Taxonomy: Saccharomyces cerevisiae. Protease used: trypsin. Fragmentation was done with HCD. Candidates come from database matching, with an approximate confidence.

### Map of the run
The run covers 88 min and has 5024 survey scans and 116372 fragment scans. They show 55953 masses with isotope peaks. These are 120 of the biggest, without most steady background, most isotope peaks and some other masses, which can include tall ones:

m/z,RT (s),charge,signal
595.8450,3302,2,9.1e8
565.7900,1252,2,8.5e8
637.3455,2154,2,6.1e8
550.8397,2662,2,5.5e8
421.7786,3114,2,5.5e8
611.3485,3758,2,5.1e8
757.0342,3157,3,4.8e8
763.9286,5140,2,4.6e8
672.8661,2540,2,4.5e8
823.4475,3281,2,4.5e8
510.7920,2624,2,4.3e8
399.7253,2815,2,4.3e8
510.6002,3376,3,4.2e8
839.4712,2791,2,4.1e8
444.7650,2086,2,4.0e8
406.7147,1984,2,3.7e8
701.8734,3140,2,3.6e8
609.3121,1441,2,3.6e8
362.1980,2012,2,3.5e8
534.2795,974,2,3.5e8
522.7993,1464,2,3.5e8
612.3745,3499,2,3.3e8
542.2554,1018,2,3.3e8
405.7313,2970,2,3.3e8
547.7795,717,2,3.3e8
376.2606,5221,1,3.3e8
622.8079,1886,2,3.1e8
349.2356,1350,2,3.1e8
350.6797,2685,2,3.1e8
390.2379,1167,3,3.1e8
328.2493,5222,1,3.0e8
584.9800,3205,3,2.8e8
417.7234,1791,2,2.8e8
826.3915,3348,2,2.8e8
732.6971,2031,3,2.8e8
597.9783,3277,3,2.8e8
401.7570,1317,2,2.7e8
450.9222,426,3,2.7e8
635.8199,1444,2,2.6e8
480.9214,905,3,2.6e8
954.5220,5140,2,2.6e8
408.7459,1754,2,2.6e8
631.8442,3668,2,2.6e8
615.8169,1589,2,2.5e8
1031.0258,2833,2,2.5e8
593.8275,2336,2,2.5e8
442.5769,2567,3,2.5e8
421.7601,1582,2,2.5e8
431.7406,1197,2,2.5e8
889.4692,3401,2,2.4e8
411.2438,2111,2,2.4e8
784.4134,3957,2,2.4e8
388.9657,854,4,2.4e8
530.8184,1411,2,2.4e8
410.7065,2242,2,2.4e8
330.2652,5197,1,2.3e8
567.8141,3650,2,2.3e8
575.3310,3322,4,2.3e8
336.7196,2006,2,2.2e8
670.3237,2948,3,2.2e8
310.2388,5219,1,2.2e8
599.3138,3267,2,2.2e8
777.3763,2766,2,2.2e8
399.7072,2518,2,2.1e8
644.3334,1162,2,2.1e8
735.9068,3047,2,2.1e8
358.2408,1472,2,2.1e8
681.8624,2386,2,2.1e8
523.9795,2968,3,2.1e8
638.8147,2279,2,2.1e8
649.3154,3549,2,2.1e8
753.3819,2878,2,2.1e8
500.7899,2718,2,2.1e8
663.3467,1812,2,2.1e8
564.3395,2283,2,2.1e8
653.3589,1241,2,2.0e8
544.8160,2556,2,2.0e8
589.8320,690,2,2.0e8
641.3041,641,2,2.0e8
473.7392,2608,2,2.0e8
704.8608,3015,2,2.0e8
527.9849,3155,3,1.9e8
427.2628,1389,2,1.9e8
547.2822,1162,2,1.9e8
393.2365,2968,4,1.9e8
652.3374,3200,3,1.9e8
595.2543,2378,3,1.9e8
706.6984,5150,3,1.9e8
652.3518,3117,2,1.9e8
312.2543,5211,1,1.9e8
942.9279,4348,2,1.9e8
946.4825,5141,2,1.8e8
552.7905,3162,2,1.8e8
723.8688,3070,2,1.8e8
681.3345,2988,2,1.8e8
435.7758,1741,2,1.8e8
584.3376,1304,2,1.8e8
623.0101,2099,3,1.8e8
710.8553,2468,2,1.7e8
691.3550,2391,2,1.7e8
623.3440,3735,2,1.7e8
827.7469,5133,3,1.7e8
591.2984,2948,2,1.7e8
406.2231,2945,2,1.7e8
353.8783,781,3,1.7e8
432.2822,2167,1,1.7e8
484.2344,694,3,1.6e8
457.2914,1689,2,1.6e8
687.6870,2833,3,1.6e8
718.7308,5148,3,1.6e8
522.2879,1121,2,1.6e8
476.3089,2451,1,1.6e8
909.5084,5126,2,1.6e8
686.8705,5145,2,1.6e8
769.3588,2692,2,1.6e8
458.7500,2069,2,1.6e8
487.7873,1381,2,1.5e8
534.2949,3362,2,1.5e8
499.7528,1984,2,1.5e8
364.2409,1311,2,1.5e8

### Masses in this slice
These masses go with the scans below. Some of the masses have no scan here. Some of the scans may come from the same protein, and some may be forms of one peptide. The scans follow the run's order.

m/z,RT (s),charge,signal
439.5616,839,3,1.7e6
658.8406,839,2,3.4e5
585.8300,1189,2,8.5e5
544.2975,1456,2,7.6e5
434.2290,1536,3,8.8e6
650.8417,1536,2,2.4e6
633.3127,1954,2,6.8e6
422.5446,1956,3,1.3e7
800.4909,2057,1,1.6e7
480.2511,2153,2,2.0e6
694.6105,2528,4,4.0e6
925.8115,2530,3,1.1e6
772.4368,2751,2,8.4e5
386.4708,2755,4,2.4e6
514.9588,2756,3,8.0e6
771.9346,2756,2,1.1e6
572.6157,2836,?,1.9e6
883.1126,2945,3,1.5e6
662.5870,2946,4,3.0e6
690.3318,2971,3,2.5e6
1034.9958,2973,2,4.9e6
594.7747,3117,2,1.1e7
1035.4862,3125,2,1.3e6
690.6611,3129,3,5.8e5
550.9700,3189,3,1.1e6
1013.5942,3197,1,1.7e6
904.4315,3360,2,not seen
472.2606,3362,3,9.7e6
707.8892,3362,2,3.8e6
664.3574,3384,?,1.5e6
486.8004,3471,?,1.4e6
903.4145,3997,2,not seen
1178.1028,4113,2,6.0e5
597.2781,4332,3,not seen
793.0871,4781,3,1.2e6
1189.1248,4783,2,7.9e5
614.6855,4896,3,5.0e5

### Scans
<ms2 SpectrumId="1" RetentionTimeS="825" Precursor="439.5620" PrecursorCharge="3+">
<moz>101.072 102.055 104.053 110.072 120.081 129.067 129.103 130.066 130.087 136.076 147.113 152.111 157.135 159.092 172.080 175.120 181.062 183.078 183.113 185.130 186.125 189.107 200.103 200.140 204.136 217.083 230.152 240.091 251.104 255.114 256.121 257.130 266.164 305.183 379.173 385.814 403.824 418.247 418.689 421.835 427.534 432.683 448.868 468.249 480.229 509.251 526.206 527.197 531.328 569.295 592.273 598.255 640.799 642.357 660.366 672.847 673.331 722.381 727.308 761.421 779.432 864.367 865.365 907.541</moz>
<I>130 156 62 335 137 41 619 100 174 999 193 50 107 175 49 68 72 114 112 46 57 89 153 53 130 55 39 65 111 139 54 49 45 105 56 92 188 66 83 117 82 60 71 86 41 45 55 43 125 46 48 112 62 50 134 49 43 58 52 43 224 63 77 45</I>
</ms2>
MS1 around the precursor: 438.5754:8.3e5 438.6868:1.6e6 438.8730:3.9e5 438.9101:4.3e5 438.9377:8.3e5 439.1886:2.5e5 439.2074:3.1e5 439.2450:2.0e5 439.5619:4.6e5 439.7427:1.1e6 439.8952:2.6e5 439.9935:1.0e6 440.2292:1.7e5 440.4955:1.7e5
Putative IDs:
- QGPNM[+15.9949]LEIDRK (0.99)
From: Large ribosomal subunit protein mL38 (MRPL35, Q06678)
Annotation: 101.072 is a1, 102.055 is imm(E), 104.053 is imm(M), 129.103 is y1-H2O, 130.087 is y1-NH3, 147.113 is y1, 152.111 is y2 2+, 266.164 is y4 2+, 379.173 is b4-H2O, 418.247 is y3, 509.251 is y8-NH3 2+, 526.206 is b5-H2O, 527.197 is b5-NH3, 531.328 is y4, 642.357 is y5-H2O, 660.366 is y5

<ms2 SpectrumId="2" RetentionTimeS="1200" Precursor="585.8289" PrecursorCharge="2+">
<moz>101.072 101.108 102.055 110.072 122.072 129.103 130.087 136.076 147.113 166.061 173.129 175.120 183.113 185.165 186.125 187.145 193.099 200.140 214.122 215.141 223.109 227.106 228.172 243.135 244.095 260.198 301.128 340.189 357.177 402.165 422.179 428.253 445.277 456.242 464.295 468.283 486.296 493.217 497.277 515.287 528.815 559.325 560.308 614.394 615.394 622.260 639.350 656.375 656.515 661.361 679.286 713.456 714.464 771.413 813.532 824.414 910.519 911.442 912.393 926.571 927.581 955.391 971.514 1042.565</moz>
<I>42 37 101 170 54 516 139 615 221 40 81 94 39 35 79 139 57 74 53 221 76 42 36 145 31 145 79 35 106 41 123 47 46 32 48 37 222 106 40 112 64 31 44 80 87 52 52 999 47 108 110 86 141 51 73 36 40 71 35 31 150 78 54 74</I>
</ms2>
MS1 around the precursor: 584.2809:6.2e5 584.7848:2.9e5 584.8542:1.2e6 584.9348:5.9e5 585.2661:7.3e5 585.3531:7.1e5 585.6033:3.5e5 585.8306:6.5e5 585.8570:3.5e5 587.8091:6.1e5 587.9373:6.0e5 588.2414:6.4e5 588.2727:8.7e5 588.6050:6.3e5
Putative IDs:
- KASLDPPSISR (0.99)
From: Large ribosomal subunit protein mL38 (MRPL35, Q06678)
Annotation: 101.108 is a1, 175.120 is y1, 183.113 is b2-NH3, 200.140 is b2, 497.277 is b5-H2O, 515.287 is b5, 559.325 is y5, 639.350 is y6-NH3, 656.375 is y6, 771.413 is y7, 971.514 is y9, 1042.565 is y10
Another precursor seems to contribute: LENVVKPEIK, charge 2, m/z 584.85; its peaks: 147.113 is y1, 243.135 is b2, 260.198 is y2, 357.177 is b3, 486.296 is y4, 614.394 is y5, 713.456 is y6, 926.571 is y8

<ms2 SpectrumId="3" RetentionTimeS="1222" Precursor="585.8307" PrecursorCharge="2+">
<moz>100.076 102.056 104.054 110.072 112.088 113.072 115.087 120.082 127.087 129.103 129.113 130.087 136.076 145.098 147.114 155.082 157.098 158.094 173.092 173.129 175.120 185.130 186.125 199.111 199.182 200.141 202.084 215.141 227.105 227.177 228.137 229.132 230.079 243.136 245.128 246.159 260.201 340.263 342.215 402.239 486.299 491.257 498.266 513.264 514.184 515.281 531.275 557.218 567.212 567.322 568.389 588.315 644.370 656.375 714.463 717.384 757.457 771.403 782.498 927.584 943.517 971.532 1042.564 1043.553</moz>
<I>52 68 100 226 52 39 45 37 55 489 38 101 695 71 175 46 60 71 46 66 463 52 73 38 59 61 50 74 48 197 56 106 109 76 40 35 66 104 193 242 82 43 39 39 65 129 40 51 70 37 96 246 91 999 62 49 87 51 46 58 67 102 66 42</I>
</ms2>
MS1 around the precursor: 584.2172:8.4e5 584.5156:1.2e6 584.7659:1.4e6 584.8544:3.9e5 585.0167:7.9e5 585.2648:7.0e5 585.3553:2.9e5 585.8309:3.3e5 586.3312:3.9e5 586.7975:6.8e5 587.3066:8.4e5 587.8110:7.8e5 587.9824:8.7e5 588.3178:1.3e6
The same precursor as scan 2 and at about the same time. Recurring here: that scan's b2, b5, y1, y6, y7, y9 and y10.
Putative IDs:
- KASLDPPSISR (0.99)
From: Large ribosomal subunit protein mL38 (MRPL35, Q06678)
Annotation: 112.088 is imm(R-NH3), 129.113 is imm(R), 158.094 is y1-NH3, 175.120 is y1, 200.141 is b2, 245.128 is y2-NH3, 513.264 is y10-NH3 2+, 515.281 is b5, 656.375 is y6, 771.403 is y7, 971.532 is y9, 1042.564 is y10

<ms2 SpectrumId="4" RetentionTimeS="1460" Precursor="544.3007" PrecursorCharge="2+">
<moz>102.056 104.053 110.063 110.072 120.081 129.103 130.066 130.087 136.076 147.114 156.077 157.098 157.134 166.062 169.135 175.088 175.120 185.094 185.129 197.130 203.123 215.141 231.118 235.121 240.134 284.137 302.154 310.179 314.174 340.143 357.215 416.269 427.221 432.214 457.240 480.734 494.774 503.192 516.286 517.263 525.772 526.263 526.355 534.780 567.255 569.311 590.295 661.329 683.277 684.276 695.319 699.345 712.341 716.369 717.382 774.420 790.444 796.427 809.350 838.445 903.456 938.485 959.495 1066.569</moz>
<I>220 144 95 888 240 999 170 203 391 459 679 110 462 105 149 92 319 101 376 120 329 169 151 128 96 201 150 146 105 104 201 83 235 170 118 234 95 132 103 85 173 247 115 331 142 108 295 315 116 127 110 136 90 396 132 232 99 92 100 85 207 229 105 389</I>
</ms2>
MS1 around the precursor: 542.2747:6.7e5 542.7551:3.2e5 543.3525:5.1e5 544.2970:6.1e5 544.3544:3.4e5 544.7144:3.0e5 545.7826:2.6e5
Putative IDs:
- KYNLTAIGAH (0.80)
From: Large ribosomal subunit protein mL38 (MRPL35, Q06678), if the peptide is right
Annotation: 110.072 is imm(H), 136.076 is imm(Y), 156.077 is y1, 284.137 is y3, 569.311 is y6, 796.427 is y8, 959.495 is y9

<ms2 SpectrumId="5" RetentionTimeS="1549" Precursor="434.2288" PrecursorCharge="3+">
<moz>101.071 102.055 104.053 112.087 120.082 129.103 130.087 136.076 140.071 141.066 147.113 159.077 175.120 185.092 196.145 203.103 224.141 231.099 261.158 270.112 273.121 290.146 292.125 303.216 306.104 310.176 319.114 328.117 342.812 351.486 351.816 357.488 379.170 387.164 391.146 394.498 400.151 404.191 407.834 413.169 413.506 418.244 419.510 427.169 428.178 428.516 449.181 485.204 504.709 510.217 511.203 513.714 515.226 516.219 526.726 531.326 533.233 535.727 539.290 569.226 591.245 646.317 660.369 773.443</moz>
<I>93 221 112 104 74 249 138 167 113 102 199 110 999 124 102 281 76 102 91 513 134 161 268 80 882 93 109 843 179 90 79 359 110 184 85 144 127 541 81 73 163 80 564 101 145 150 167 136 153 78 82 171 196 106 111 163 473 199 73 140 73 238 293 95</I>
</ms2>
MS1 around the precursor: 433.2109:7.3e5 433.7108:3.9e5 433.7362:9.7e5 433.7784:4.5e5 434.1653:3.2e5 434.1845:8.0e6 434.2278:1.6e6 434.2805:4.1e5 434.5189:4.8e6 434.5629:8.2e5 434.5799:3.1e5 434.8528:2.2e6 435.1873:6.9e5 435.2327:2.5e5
Compared with scan 1, this peptide measures about 16.00 Da lighter. Shared peaks include that scan's y1, y3, y4 and y5.
Putative IDs:
- QGPNMLEIDRK (0.90)
From: Large ribosomal subunit protein mL38 (MRPL35, Q06678)
Annotation: 101.071 is a1, 102.055 is imm(E), 104.053 is imm(M), 112.087 is imm(R-NH3), 129.103 is y1-H2O, 130.087 is y1-NH3, 147.113 is y1, 303.216 is y2, 379.170 is b4-H2O, 418.244 is y3, 510.217 is b5-H2O, 511.203 is b5-NH3, 531.326 is y4, 660.369 is y5

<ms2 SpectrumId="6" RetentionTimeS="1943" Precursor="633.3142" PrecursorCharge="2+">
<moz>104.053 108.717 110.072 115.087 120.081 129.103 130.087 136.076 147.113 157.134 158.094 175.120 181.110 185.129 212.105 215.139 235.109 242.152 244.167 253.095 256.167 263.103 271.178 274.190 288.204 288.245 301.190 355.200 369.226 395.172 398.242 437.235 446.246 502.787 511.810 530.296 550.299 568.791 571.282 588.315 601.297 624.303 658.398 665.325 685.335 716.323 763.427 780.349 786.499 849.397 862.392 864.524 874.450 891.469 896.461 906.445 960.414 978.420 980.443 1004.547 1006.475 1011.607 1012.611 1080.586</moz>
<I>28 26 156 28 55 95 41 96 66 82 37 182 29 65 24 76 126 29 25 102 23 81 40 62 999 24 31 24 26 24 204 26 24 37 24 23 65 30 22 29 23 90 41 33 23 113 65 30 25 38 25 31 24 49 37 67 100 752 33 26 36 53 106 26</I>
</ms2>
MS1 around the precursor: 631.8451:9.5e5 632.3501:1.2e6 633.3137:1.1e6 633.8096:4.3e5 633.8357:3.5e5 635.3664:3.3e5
Putative IDs:
- ELSRDDFDIR (0.99)
From: Large ribosomal subunit protein mL38 (MRPL35, Q06678)
Annotation: 120.081 is imm(F), 158.094 is y1-NH3, 175.120 is y1, 215.139 is a2, 235.109 is internal-DF-CO, 263.103 is internal-DF, 271.178 is y2-NH3, 288.204 is y2, 550.299 is y4, 568.791 is y9 2+, 601.297 is b5, 624.303 is parent-H2O 2+, 665.325 is y5, 716.323 is b6, 780.349 is y6, 960.414 is b8-H2O, 978.420 is b8

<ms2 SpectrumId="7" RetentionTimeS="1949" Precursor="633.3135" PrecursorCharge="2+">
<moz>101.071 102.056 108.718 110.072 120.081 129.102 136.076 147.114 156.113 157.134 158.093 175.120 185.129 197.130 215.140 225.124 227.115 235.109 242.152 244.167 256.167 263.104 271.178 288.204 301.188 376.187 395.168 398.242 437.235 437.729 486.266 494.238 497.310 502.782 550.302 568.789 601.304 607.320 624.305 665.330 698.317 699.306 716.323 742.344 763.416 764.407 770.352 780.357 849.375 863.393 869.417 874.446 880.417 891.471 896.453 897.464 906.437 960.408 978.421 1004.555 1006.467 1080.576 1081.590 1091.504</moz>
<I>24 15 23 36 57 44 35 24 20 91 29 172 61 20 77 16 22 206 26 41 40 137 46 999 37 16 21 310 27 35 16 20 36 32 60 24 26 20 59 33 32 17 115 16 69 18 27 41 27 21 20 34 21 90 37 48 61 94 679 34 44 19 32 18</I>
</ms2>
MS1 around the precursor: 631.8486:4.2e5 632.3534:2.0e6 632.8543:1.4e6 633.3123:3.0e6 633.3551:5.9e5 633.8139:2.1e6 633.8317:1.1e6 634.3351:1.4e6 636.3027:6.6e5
The same precursor as scan 6 and at about the same time. Shared peaks include that scan's b6, b8, y1, y2, y4, y5, y6 and y9 2+.
Putative IDs:
- ELSRDDFDIR (0.99)
From: Large ribosomal subunit protein mL38 (MRPL35, Q06678)
Annotation: 102.056 is a1, 120.081 is imm(F), 158.093 is y1-NH3, 175.120 is y1, 215.140 is a2, 225.124 is b2-H2O, 235.109 is internal-DF-CO, 263.104 is internal-DF, 271.178 is y2-NH3, 288.204 is y2, 376.187 is internal-FDI, 486.266 is b4, 550.302 is y4, 568.789 is y9 2+, 624.305 is parent-H2O 2+, 665.330 is y5, 698.317 is b6-H2O, 716.323 is b6, 780.357 is y6, 863.393 is b7, 960.408 is b8-H2O, 978.421 is b8, 1006.467 is y8-NH3, 1091.504 is b9

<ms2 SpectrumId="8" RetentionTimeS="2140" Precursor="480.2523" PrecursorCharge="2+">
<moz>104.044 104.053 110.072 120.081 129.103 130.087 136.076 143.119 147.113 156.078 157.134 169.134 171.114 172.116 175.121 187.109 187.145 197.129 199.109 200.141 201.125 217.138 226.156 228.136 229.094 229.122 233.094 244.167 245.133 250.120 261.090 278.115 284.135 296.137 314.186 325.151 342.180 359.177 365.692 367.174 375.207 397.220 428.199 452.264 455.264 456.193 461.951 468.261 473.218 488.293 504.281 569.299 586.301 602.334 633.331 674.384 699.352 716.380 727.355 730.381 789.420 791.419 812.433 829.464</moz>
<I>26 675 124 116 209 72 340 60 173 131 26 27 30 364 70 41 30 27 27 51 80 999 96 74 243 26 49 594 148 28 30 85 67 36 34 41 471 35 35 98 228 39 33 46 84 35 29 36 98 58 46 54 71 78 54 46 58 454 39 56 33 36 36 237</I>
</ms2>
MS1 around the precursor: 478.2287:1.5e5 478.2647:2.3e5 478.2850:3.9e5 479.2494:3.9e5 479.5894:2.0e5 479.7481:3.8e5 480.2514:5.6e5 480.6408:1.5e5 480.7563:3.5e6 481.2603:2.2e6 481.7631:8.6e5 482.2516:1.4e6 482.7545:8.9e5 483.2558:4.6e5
Putative IDs:
- YNLTAIGAH (0.85)
From: Large ribosomal subunit protein mL38 (MRPL35, Q06678)
Annotation: 110.072 is imm(H), 136.076 is imm(Y), 156.078 is y1, 250.120 is a2, 261.090 is b2-NH3, 278.115 is b2, 284.135 is y3, 397.220 is y4, 468.261 is y5, 569.299 is y6

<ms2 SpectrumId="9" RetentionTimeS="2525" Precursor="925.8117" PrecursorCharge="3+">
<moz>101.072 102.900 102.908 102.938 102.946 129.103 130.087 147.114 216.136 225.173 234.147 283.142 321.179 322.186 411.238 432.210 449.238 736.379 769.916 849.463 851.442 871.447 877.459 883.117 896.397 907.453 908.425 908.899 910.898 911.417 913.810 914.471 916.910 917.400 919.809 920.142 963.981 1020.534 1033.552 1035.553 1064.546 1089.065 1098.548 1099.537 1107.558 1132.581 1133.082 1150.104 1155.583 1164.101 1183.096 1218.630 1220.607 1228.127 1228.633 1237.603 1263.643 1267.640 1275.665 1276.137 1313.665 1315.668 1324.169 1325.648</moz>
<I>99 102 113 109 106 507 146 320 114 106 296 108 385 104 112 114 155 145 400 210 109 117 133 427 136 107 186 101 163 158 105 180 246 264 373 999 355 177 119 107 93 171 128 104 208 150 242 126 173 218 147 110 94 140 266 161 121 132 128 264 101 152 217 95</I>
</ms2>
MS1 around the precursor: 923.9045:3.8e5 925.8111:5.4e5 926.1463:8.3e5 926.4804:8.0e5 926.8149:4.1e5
Putative IDs:
- KPNATSHIWSDFTTRPSSLSIQSSK (0.99)
From: Large ribosomal subunit protein mL38 (MRPL35, Q06678)
Annotation: 101.072 is imm(Q), 129.103 is y1-H2O, 130.087 is y1-NH3, 147.114 is y1, 216.136 is y2-H2O, 234.147 is y2, 283.142 is internal-PNA, 321.179 is y3, 322.186 is b3-H2O, 411.238 is b4, 432.210 is y4-NH3, 449.238 is y4, 736.379 is b7, 769.916 is y14 2+, 849.463 is b8, 883.117 is y24 3+, 919.809 is parent-H2O 3+, 920.142 is parent-NH3 3+, 963.981 is b17 2+, 1020.534 is y18 2+, 1033.552 is y10, 1035.553 is b9, 1089.065 is y19 2+, 1098.548 is b20-H2O 2+, 1107.558 is b20 2+, 1132.581 is y20 2+, 1133.082 is y20 2+ iso1, 1155.583 is b21-NH3 2+, 1164.101 is b21 2+, 1183.096 is y21 2+, 1218.630 is y22 2+, 1228.127 is b22 2+, 1228.633 is b22 2+ iso1, 1237.603 is b11, 1324.169 is y24 2+

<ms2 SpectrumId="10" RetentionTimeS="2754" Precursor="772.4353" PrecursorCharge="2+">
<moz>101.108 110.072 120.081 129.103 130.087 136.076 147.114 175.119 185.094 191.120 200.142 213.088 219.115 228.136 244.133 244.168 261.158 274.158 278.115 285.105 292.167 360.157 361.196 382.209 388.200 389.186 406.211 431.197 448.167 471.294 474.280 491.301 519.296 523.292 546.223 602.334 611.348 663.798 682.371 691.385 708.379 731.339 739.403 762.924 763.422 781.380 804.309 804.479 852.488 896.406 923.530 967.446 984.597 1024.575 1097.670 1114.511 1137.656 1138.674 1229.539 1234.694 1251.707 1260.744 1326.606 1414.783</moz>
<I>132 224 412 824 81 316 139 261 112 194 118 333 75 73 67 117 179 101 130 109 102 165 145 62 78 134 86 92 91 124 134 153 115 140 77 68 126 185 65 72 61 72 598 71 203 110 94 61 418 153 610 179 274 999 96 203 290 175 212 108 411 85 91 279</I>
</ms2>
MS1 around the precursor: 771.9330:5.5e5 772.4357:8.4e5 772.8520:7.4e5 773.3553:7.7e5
Putative IDs:
- KYNLTAIGAHIWR as its M+1 isotope (0.99)
From: Large ribosomal subunit protein mL38 (MRPL35, Q06678)
Annotation: 101.108 is a1, 110.072 is imm(H), 136.076 is imm(Y), 175.119 is y1, 200.142 is internal-NL-CO, 228.136 is internal-NL, 274.158 is b2-H2O, 278.115 is internal-YN, 292.167 is b2, 361.196 is y2, 388.200 is b3-H2O, 389.186 is b3-NH3, 406.211 is b3, 474.280 is y3, 491.301 is a4, 519.296 is b4, 602.334 is b5-H2O, 611.348 is y4, 682.371 is y5, 691.385 is b6, 739.403 is y6, 762.924 is parent-H2O 2+, 763.422 is parent-NH3 2+, 804.479 is b7, 852.488 is y7, 923.530 is y8, 1024.575 is y9, 1137.656 is y10, 1234.694 is y11-NH3, 1251.707 is y11, 1414.783 is y12

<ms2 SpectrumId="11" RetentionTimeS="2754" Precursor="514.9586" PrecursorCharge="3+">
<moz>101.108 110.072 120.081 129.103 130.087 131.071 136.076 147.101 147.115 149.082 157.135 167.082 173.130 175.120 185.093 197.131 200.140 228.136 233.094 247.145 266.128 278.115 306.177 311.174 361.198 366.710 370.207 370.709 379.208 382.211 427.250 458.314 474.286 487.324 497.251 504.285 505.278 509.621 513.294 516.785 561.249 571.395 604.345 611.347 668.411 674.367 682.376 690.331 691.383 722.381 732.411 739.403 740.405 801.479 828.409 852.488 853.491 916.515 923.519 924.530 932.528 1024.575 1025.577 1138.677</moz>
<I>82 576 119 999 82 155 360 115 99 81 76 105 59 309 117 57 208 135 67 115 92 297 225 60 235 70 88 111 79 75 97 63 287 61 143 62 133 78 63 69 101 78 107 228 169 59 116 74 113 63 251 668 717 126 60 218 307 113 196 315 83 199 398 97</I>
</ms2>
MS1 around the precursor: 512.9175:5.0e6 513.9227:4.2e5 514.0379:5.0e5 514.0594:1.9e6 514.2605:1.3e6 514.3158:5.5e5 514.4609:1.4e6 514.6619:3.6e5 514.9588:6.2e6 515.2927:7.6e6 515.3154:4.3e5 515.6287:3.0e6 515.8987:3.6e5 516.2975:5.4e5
Putative IDs:
- KYNLTAIGAHIWR (0.99)
From: Large ribosomal subunit protein mL38 (MRPL35, Q06678)
Annotation: 101.108 is a1, 110.072 is imm(H), 136.076 is imm(Y), 175.120 is y1, 266.128 is internal-GAH, 306.177 is y4 2+, 361.198 is y2, 370.207 is y6 2+, 379.208 is internal-IGAH, 474.286 is y3, 504.285 is y9-NH3 2+, 611.347 is y4, 674.367 is b6-NH3, 682.376 is y5, 691.383 is b6, 722.381 is y6-NH3, 739.403 is y6, 852.488 is y7, 923.519 is y8, 932.528 is b9, 1024.575 is y9

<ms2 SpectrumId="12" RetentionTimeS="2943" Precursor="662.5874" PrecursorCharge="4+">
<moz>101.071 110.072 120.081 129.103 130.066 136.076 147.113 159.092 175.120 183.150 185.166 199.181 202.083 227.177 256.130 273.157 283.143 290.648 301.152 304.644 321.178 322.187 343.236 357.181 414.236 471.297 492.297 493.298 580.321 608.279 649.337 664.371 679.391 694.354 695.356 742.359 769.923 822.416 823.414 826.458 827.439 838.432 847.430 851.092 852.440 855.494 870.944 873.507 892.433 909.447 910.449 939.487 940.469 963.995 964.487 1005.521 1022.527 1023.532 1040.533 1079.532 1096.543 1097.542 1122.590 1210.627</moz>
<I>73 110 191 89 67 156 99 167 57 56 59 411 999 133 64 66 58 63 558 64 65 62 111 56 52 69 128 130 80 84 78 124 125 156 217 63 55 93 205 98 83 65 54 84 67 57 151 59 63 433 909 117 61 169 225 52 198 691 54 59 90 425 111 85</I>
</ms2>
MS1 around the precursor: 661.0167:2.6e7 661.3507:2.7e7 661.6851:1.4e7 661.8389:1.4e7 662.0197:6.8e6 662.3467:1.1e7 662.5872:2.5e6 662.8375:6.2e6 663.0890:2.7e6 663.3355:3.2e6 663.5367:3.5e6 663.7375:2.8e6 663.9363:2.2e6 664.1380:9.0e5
Relative to scan 9, this peptide measures about 128.09 Da lighter. The peaks in common include scan 9's y1, y3 and y14 2+. Shifted by that mass: that scan's b4 to 283.143 (b3 here), b7 to 608.279 (b6 here).
Putative IDs:
- PNATSHIWSDFTTRPSSLSIQSSK (0.90)
From: Large ribosomal subunit protein mL38 (MRPL35, Q06678)
Annotation: 101.071 is imm(Q), 110.072 is imm(H), 120.081 is imm(F), 129.103 is y1-H2O, 147.113 is y1, 159.092 is imm(W), 283.143 is b3, 304.644 is b6 2+, 321.178 is y3, 608.279 is b6, 769.923 is y14 2+, 827.439 is y15 2+, 870.944 is y16 2+, 963.995 is y17 2+

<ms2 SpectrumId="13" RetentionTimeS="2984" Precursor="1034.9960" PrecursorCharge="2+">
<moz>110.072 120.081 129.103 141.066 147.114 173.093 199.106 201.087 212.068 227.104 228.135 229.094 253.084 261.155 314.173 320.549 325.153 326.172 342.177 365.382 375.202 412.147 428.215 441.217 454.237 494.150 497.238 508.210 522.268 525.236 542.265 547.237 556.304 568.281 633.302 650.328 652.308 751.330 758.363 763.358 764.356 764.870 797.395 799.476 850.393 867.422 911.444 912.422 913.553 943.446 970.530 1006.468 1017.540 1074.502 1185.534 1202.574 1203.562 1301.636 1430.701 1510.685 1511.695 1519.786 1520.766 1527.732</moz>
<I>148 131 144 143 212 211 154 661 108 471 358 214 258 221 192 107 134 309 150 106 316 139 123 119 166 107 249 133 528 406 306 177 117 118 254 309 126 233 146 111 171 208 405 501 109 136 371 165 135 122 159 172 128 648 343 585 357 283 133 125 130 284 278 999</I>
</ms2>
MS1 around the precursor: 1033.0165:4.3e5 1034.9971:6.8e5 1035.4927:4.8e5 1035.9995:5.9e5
Putative IDs:
- AEINNPEVQYNFQFNNK (0.99)
From: Large ribosomal subunit protein mL38 (MRPL35, Q06678)
Annotation: 120.081 is imm(F), 129.103 is y1-H2O, 147.114 is y1, 173.093 is a2, 199.106 is internal-PE-CO, 201.087 is b2, 227.104 is internal-PE, 228.135 is internal-IN, 229.094 is internal-NN, 261.155 is y2, 314.173 is b3, 326.172 is internal-PEV, 342.177 is internal-INN, 375.202 is y3, 428.215 is b4, 522.268 is y4, 525.236 is b5-NH3, 542.265 is b5, 633.302 is y5-NH3, 650.328 is y5, 751.330 is b7-NH3, 764.356 is y12 2+, 797.395 is y6, 850.393 is b8-NH3, 867.422 is b8, 911.444 is y7, 1074.502 is y8, 1185.534 is y9-NH3, 1202.574 is y9, 1301.636 is y10, 1510.685 is y12-NH3, 1511.695 is y12-NH3 iso1, 1527.732 is y12

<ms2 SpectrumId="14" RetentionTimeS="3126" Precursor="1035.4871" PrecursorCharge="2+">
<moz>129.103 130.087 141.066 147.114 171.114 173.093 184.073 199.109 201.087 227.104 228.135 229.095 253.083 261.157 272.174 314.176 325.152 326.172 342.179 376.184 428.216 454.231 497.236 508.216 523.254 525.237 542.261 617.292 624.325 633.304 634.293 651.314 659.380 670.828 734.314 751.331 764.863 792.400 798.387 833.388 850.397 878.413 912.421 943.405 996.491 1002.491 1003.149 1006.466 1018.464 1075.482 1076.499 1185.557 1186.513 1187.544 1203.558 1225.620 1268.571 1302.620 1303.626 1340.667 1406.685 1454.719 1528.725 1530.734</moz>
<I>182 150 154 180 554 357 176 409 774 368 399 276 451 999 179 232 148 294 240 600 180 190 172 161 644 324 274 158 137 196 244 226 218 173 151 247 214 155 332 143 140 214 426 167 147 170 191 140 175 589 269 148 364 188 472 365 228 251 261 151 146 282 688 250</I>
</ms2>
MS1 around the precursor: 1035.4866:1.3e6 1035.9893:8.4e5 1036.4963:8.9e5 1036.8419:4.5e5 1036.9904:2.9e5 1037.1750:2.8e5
Relative to scan 13, the neutral mass is about 0.98 Da heavier. Recurring here: scan 13's b2, b3, b4, b5, y1 and y2. Shifted by that mass: that scan's y3 to 376.184, y4 to 523.254, y5 to 651.314, y6 to 798.387, y7 to 912.421.
Putative IDs:
- AEINNPEVQYNFQFN[+0.9840]NK (0.95)
From: Large ribosomal subunit protein mL38 (MRPL35, Q06678)
Annotation: 129.103 is y1-H2O, 130.087 is y1-NH3, 147.114 is y1, 173.093 is a2, 199.109 is internal-PE-CO, 201.087 is b2, 227.104 is internal-PE, 228.135 is internal-IN, 229.095 is internal-NN, 261.157 is y2, 314.176 is b3, 326.172 is internal-PEV, 342.179 is internal-INN, 376.184 is y3, 428.216 is b4, 454.231 is internal-PEVQ, 523.254 is y4, 525.237 is b5-NH3, 542.261 is b5, 634.293 is y5-NH3, 651.314 is y5, 751.331 is b7-NH3, 764.863 is y12 2+, 798.387 is y6, 850.397 is b8-NH3, 912.421 is y7, 1075.482 is y8, 1186.513 is y9-NH3, 1203.558 is y9, 1302.620 is y10, 1303.626 is y10 iso1, 1528.725 is y12

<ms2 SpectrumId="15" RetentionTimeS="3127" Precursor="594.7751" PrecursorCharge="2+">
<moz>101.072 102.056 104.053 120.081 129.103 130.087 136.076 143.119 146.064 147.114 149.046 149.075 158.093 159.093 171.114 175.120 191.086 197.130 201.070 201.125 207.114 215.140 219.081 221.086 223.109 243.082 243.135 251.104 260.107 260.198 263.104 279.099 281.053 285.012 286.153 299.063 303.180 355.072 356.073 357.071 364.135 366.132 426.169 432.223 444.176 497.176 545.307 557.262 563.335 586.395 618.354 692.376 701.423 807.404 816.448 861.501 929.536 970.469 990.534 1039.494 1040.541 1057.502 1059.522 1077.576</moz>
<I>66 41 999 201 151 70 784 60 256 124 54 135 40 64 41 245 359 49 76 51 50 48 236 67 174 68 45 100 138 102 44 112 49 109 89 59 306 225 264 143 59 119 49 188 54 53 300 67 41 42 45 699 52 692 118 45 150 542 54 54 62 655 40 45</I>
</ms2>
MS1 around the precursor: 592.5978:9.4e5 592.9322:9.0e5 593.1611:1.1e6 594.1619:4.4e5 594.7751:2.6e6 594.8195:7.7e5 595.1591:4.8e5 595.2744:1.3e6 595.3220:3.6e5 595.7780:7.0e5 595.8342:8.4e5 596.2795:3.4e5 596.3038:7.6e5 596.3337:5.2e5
Putative IDs:
- MSYDFLEQR (0.99)
From: Large ribosomal subunit protein mL38 (MRPL35, Q06678)
Annotation: 101.072 is imm(Q), 102.056 is imm(E), 104.053 is imm(M), 120.081 is imm(F), 136.076 is imm(Y), 158.093 is y1-NH3, 175.120 is y1, 191.086 is a2, 201.070 is b2-H2O, 215.140 is internal-LE-CO, 219.081 is b2, 223.109 is internal-SY-CO, 243.135 is internal-LE, 251.104 is internal-SY, 263.104 is internal-DF, 279.099 is internal-YD, 286.153 is y2-NH3, 303.180 is y2, 364.135 is b3-H2O, 366.132 is internal-SYD, 426.169 is internal-YDF, 432.223 is y3, 497.176 is b4, 545.307 is y4, 692.376 is y5, 807.404 is y6, 970.469 is y7, 1039.494 is y8-H2O, 1057.502 is y8
Another precursor seems to contribute: MQIDDVNILK, charge 2, m/z 594.82; its peaks: 147.114 is y1, 260.107 is b2, 260.198 is y2, 586.395 is y5, 701.423 is y6, 816.448 is y7, 929.536 is y8

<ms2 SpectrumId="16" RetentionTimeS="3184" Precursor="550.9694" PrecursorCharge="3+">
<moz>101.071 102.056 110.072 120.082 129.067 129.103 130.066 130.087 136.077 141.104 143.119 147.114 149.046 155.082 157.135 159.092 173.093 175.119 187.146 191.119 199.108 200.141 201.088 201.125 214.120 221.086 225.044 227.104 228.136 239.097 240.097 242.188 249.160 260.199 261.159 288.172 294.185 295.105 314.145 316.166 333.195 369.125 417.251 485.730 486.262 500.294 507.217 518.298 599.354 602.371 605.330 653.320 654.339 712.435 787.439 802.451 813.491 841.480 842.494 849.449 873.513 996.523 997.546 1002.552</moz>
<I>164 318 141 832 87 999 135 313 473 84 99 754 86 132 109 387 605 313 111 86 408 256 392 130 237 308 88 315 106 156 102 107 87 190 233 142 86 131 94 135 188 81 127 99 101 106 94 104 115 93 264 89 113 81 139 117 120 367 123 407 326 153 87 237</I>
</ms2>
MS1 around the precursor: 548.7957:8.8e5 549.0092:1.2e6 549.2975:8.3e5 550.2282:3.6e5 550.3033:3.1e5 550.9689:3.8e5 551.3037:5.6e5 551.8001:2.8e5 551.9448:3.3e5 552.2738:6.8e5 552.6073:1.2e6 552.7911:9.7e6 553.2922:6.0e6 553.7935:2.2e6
Putative IDs:
- AEVNIKFPFSTGVNK (0.99)
From: Large ribosomal subunit protein mL38 (MRPL35, Q06678)
Annotation: 102.056 is imm(E), 120.082 is imm(F), 129.103 is y1-H2O, 130.087 is y1-NH3, 147.114 is y1, 173.093 is a2, 201.088 is b2, 261.159 is y2, 417.251 is y4, 518.298 is y5, 605.330 is y6, 802.451 is b7, 849.449 is y8, 996.523 is y9

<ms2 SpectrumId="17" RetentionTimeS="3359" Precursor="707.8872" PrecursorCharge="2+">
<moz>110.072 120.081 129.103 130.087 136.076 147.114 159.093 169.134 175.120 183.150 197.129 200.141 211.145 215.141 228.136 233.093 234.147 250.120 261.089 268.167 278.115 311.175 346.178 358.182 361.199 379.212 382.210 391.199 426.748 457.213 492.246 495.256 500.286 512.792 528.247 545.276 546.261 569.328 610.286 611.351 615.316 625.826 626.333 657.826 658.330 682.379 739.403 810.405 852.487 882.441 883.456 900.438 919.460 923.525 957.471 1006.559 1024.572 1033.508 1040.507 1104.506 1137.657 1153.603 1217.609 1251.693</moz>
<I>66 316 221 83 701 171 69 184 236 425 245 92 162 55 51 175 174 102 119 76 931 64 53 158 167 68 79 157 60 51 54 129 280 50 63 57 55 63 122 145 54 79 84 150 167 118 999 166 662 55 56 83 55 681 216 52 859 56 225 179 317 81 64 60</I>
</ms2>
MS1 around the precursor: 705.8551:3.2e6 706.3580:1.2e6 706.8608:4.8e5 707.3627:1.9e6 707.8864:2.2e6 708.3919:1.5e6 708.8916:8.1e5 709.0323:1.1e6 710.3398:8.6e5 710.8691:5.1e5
Compared with scan 11, this peptide measures about 128.09 Da lighter. Shared peaks include that scan's y1, y2, y5, y6, y7, y8 and y9.
Putative IDs:
- YNLTAIGAHIWR (0.99)
From: Large ribosomal subunit protein mL38 (MRPL35, Q06678)
Annotation: 110.072 is imm(H), 136.076 is imm(Y), 159.093 is imm(W), 175.120 is y1, 200.141 is internal-NL-CO, 215.141 is internal-LT, 228.136 is internal-NL, 250.120 is a2, 261.089 is b2-NH3, 278.115 is b2, 361.199 is y2, 379.212 is internal-IGAH, 391.199 is b3, 426.748 is y7 2+, 492.246 is b4, 512.792 is y9 2+, 545.276 is b5-H2O, 546.261 is b5-NH3, 569.328 is y10 2+, 682.379 is y5, 739.403 is y6, 852.487 is y7, 923.525 is y8, 1006.559 is y9-H2O, 1024.572 is y9, 1137.657 is y10, 1251.693 is y11
Another precursor seems to contribute: VPIM[+15.9949]FTVDNFSK, charge 2, m/z 707.36; its peaks: 147.114 is y1, 197.129 is b2, 234.147 is y2, 495.256 is y4, 610.286 is y5, 810.405 is y7, 919.460 is b8, 957.471 is y8, 1033.508 is b9, 1104.506 is y9

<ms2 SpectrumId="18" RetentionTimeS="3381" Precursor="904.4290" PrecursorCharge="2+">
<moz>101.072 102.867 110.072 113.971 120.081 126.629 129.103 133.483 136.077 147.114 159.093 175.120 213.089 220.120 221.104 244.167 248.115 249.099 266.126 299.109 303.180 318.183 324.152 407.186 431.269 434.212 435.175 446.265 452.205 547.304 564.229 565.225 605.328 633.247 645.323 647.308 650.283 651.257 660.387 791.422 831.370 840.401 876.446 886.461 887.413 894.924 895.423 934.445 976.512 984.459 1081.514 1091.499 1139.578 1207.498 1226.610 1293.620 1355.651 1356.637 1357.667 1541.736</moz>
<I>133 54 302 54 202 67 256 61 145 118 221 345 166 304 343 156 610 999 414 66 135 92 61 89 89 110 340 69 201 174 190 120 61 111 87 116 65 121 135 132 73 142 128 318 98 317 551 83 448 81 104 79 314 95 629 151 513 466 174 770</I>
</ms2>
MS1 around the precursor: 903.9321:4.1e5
Putative IDs:
- QHWESYGQMLLMQR as its M+1 isotope (0.99)
From: Large ribosomal subunit protein mL38 (MRPL35, Q06678)
Annotation: 101.072 is a1, 110.072 is imm(H), 136.077 is imm(Y), 159.093 is imm(W), 175.120 is y1, 248.115 is b2-H2O, 249.099 is b2-NH3, 266.126 is b2, 303.180 is y2, 434.212 is y3, 435.175 is b3-NH3, 452.205 is b3, 547.304 is y4, 564.229 is b4-NH3, 565.225 is b9-H2O 2+, 651.257 is b5-NH3, 660.387 is y5, 791.422 is y6, 831.370 is y13-NH3 2+, 894.924 is parent-H2O 2+, 895.423 is parent-NH3 2+, 976.512 is y8, 1139.578 is y9, 1226.610 is y10, 1355.651 is y11, 1541.736 is y12

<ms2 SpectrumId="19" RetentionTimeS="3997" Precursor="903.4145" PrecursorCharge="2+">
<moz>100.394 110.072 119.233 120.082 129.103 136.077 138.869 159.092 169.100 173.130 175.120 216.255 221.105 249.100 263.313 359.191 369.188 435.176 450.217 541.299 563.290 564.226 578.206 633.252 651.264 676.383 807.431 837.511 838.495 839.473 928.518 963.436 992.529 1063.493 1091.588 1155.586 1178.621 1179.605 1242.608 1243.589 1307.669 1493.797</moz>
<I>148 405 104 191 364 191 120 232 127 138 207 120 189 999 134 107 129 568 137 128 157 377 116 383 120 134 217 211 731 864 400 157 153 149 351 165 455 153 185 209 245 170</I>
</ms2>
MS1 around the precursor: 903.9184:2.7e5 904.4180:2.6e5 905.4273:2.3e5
Putative IDs:
- [-17.0265]-QHWESYGQMLLM[+15.9949]QR (0.99)
From: Large ribosomal subunit protein mL38 (MRPL35, Q06678)
Annotation: 110.072 is imm(H), 136.077 is imm(Y), 159.092 is imm(W), 175.120 is y1, 221.105 is a2, 249.100 is b2, 435.176 is b3, 450.217 is y3, 564.226 is b4, 633.252 is b5-H2O, 651.264 is b5, 676.383 is y5, 807.431 is y6, 928.518 is y8-CH4SO, 992.529 is y8, 1155.586 is y9, 1242.608 is y10

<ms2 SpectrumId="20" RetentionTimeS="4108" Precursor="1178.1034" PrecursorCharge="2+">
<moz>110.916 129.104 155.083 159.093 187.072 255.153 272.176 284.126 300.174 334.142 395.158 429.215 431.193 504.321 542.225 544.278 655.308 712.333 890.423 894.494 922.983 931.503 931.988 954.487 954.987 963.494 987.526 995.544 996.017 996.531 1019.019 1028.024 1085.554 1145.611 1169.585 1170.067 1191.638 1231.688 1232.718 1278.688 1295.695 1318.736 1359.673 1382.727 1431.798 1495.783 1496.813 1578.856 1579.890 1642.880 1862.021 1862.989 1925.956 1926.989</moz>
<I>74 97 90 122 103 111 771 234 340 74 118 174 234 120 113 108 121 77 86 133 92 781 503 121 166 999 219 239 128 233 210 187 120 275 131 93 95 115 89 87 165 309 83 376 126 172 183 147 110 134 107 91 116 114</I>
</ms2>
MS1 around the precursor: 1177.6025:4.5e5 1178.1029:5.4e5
Putative IDs:
- WIEPGEFLSSNVTSM[+15.9949]RPIFK as its M+1 isotope (0.90)
From: Large ribosomal subunit protein mL38 (MRPL35, Q06678)
Annotation: 129.104 is y1-H2O, 155.083 is internal-PG, 159.093 is imm(W), 187.072 is internal-GE, 272.176 is a2, 284.126 is internal-EPG, 300.174 is b2, 334.142 is internal-GEF, 429.215 is b3, 431.193 is internal-PGEF, 504.321 is y4, 544.278 is internal-PGEFL, 712.333 is b6, 894.494 is y7, 931.503 is y17-CH4SO 2+, 954.487 is b8-H2O, 954.987 is y17-NH3 2+, 963.494 is y17 2+, 995.544 is y8, 996.017 is y18-CH4SO 2+, 1019.019 is y18-H2O 2+, 1028.024 is y18 2+, 1145.611 is parent-CH4SO 2+, 1191.638 is y10-NH3, 1231.688 is y11-CH4SO, 1295.695 is y11, 1359.673 is b12, 1382.727 is y12, 1431.798 is y13-CH4SO, 1495.783 is y13, 1642.880 is y14, 1925.956 is y17

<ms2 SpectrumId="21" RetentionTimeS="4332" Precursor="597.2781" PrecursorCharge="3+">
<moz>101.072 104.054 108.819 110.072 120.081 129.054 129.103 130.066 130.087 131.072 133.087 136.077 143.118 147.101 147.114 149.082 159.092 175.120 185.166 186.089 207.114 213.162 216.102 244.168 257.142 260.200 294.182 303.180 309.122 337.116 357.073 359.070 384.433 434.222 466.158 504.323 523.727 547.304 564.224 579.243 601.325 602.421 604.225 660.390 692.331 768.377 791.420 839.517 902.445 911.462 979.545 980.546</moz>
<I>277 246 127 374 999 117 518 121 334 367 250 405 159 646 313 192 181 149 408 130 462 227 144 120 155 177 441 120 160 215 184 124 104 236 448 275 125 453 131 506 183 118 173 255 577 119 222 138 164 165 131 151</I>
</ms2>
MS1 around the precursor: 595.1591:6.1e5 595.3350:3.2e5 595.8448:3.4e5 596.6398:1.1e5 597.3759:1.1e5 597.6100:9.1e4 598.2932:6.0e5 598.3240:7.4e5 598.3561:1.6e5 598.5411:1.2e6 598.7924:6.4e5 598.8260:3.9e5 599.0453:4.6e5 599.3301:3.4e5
Compared with scan 19, this peptide measures about 16.00 Da lighter. Shared peaks include that scan's b4 and y1. Moved by the same mass: scan 19's y3 to 434.222, y5 to 660.390.
Putative IDs:
- [-17.0265]-QHWESYGQMLLMQR (0.99)
From: Large ribosomal subunit protein mL38 (MRPL35, Q06678)
Annotation: 101.072 is imm(Q), 104.054 is imm(M), 110.072 is imm(H), 136.077 is imm(Y), 159.092 is imm(W), 175.120 is y1, 303.180 is y2, 434.222 is y3, 547.304 is y4, 564.224 is b4, 660.390 is y5

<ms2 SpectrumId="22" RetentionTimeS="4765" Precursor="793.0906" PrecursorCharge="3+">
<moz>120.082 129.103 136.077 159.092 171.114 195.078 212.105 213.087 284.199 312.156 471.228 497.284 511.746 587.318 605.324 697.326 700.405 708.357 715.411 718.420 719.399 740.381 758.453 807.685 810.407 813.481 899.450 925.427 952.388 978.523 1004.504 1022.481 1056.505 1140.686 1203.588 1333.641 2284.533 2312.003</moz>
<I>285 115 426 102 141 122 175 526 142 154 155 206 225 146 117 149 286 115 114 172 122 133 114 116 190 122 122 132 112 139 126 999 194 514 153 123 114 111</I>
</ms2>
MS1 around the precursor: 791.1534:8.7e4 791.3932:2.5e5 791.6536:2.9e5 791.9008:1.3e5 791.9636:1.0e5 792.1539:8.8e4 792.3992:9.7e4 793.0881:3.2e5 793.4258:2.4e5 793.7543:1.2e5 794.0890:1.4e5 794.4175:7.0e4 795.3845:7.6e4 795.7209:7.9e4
Putative IDs:
- QLYTVLIVNPDVPDLSNDSFK (0.90)
From: Large ribosomal subunit protein mL38 (MRPL35, Q06678)
Annotation: 120.082 is imm(F), 129.103 is y1-H2O, 136.077 is imm(Y), 212.105 is internal-NP, 213.087 is internal-PD, 312.156 is internal-PDV, 511.746 is y9 2+, 587.318 is b5-H2O, 605.324 is b5, 697.326 is y6, 700.405 is b6-H2O, 718.420 is b6, 810.407 is y7, 813.481 is b7-H2O, 925.427 is y8, 978.523 is y18-NH3 2+, 1022.481 is y9, 1333.641 is y12

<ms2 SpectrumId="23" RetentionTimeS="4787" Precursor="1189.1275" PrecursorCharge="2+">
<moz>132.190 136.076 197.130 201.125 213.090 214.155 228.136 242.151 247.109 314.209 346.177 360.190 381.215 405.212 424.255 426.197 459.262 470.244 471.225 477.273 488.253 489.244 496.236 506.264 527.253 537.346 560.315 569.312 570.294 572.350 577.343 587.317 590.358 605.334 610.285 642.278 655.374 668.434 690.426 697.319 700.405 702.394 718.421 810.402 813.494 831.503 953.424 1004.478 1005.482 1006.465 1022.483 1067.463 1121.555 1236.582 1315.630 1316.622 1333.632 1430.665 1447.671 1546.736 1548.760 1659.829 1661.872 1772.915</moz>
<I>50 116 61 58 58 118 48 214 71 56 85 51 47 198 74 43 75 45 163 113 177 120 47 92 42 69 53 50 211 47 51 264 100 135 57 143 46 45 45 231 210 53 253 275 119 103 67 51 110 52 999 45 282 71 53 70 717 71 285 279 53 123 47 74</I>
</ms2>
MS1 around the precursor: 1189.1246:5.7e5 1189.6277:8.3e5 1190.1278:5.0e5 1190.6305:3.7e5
The same neutral mass as scan 22, at another charge and at about the same time. Shared peaks include that scan's b5, b6, y6, y7, y9 and y12.
Putative IDs:
- QLYTVLIVNPDVPDLSNDSFK (0.99)
From: Large ribosomal subunit protein mL38 (MRPL35, Q06678)
Annotation: 136.076 is imm(Y), 197.130 is internal-VP, 201.125 is internal-TV, 213.090 is internal-PD, 214.155 is a2, 242.151 is b2, 314.209 is internal-TVL, 381.215 is y3, 405.212 is b3, 424.255 is internal-IVNP, 426.197 is internal-VNPD, 477.273 is internal-LYTV, 488.253 is b4-H2O, 506.264 is b4, 587.317 is b5-H2O, 605.334 is b5, 610.285 is y5, 642.278 is internal-PDLSND, 690.426 is a6, 697.319 is y6, 700.405 is b6-H2O, 718.421 is b6, 810.402 is y7, 813.494 is b7-H2O, 831.503 is b7, 1004.478 is y9-H2O, 1022.483 is y9, 1121.555 is y10, 1236.582 is y11, 1315.630 is y12-H2O, 1333.632 is y12, 1430.665 is y13-NH3, 1447.671 is y13, 1546.736 is y14, 1659.829 is y15, 1772.915 is y16

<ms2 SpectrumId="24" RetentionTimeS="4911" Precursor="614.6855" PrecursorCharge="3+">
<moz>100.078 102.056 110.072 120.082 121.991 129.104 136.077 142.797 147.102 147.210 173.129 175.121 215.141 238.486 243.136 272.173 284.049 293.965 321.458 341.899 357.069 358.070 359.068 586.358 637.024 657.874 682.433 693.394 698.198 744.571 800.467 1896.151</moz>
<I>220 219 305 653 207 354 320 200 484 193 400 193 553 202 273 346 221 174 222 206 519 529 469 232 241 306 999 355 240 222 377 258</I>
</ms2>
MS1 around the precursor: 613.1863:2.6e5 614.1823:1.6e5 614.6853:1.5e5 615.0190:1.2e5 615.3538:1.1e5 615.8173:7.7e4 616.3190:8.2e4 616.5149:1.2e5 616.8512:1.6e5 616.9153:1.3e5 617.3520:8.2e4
Putative IDs:
- LETLAAIPDTLPTLVPR + a sodium ion in place of a proton (+21.982 Da) (site open) (0.40)
From: Large ribosomal subunit protein mL38 (MRPL35, Q06678), if the peptide is right
Annotation: 102.056 is imm(E), 175.121 is y1, 215.141 is a2, 243.136 is b2, 272.173 is y2, 657.874 is y12 2+, 682.433 is y6, 693.394 is y13 2+, 800.467 is y15 2+

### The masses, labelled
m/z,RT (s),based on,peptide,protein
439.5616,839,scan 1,QGPNM[+15.9949]LEIDRK,MRPL35
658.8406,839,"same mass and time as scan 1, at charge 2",QGPNM[+15.9949]LEIDRK,MRPL35
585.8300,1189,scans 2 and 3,KASLDPPSISR,MRPL35
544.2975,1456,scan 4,KYNLTAIGAH (uncertain),"MRPL35, if the peptide is right"
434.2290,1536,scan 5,QGPNMLEIDRK,MRPL35
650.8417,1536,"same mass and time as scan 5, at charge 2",QGPNMLEIDRK,MRPL35
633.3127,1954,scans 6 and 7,ELSRDDFDIR,MRPL35
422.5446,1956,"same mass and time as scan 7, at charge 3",ELSRDDFDIR,MRPL35
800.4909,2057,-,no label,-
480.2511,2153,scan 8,YNLTAIGAH,MRPL35
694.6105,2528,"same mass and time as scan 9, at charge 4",KPNATSHIWSDFTTRPSSLSIQSSK,MRPL35
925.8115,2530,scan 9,KPNATSHIWSDFTTRPSSLSIQSSK,MRPL35
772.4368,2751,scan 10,KYNLTAIGAHIWR as its M+1 isotope,MRPL35
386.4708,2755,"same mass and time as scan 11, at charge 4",KYNLTAIGAHIWR,MRPL35
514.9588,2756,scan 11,KYNLTAIGAHIWR,MRPL35
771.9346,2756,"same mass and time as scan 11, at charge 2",KYNLTAIGAHIWR,MRPL35
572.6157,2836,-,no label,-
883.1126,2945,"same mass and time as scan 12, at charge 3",PNATSHIWSDFTTRPSSLSIQSSK,MRPL35
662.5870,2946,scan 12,PNATSHIWSDFTTRPSSLSIQSSK,MRPL35
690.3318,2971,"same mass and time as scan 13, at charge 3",AEINNPEVQYNFQFNNK,MRPL35
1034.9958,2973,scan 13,AEINNPEVQYNFQFNNK,MRPL35
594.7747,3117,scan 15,MSYDFLEQR,MRPL35
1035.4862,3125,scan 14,AEINNPEVQYNFQFN[+0.9840]NK,MRPL35
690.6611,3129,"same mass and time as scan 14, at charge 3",AEINNPEVQYNFQFN[+0.9840]NK,MRPL35
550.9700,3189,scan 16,AEVNIKFPFSTGVNK,MRPL35
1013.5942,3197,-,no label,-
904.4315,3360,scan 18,QHWESYGQMLLMQR as its M+1 isotope,MRPL35
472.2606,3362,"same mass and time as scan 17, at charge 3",YNLTAIGAHIWR,MRPL35
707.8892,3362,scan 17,YNLTAIGAHIWR,MRPL35
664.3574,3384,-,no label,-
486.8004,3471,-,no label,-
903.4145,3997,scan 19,[-17.0265]-QHWESYGQMLLM[+15.9949]QR,MRPL35
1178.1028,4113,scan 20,WIEPGEFLSSNVTSM[+15.9949]RPIFK as its M+1 isotope,MRPL35
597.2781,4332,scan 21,[-17.0265]-QHWESYGQMLLMQR,MRPL35
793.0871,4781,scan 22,QLYTVLIVNPDVPDLSNDSFK,MRPL35
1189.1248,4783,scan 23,QLYTVLIVNPDVPDLSNDSFK,MRPL35
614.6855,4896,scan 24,"LETLAAIPDTLPTLVPR and a sodium ion in place of a proton (+21.982 Da), position not fixed by the fragments (only a guess)","MRPL35, if the peptide is right"

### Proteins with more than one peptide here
- Scans 1, 2, 3, 5, 6, 7, 8, 9, 10, 11, 12, 13, 14, 15, 16, 17, 18, 19, 20, 21, 22 and 23: 14 peptides of Large ribosomal subunit protein mL38 (MRPL35, Q06678). These scans cover residues 14-38, 47-57, 76-84, 108-124, 145-158, 176-210, 222-242, 303-323 and 328-340 of its 367 residues. Scans 4 and 24 may belong here too.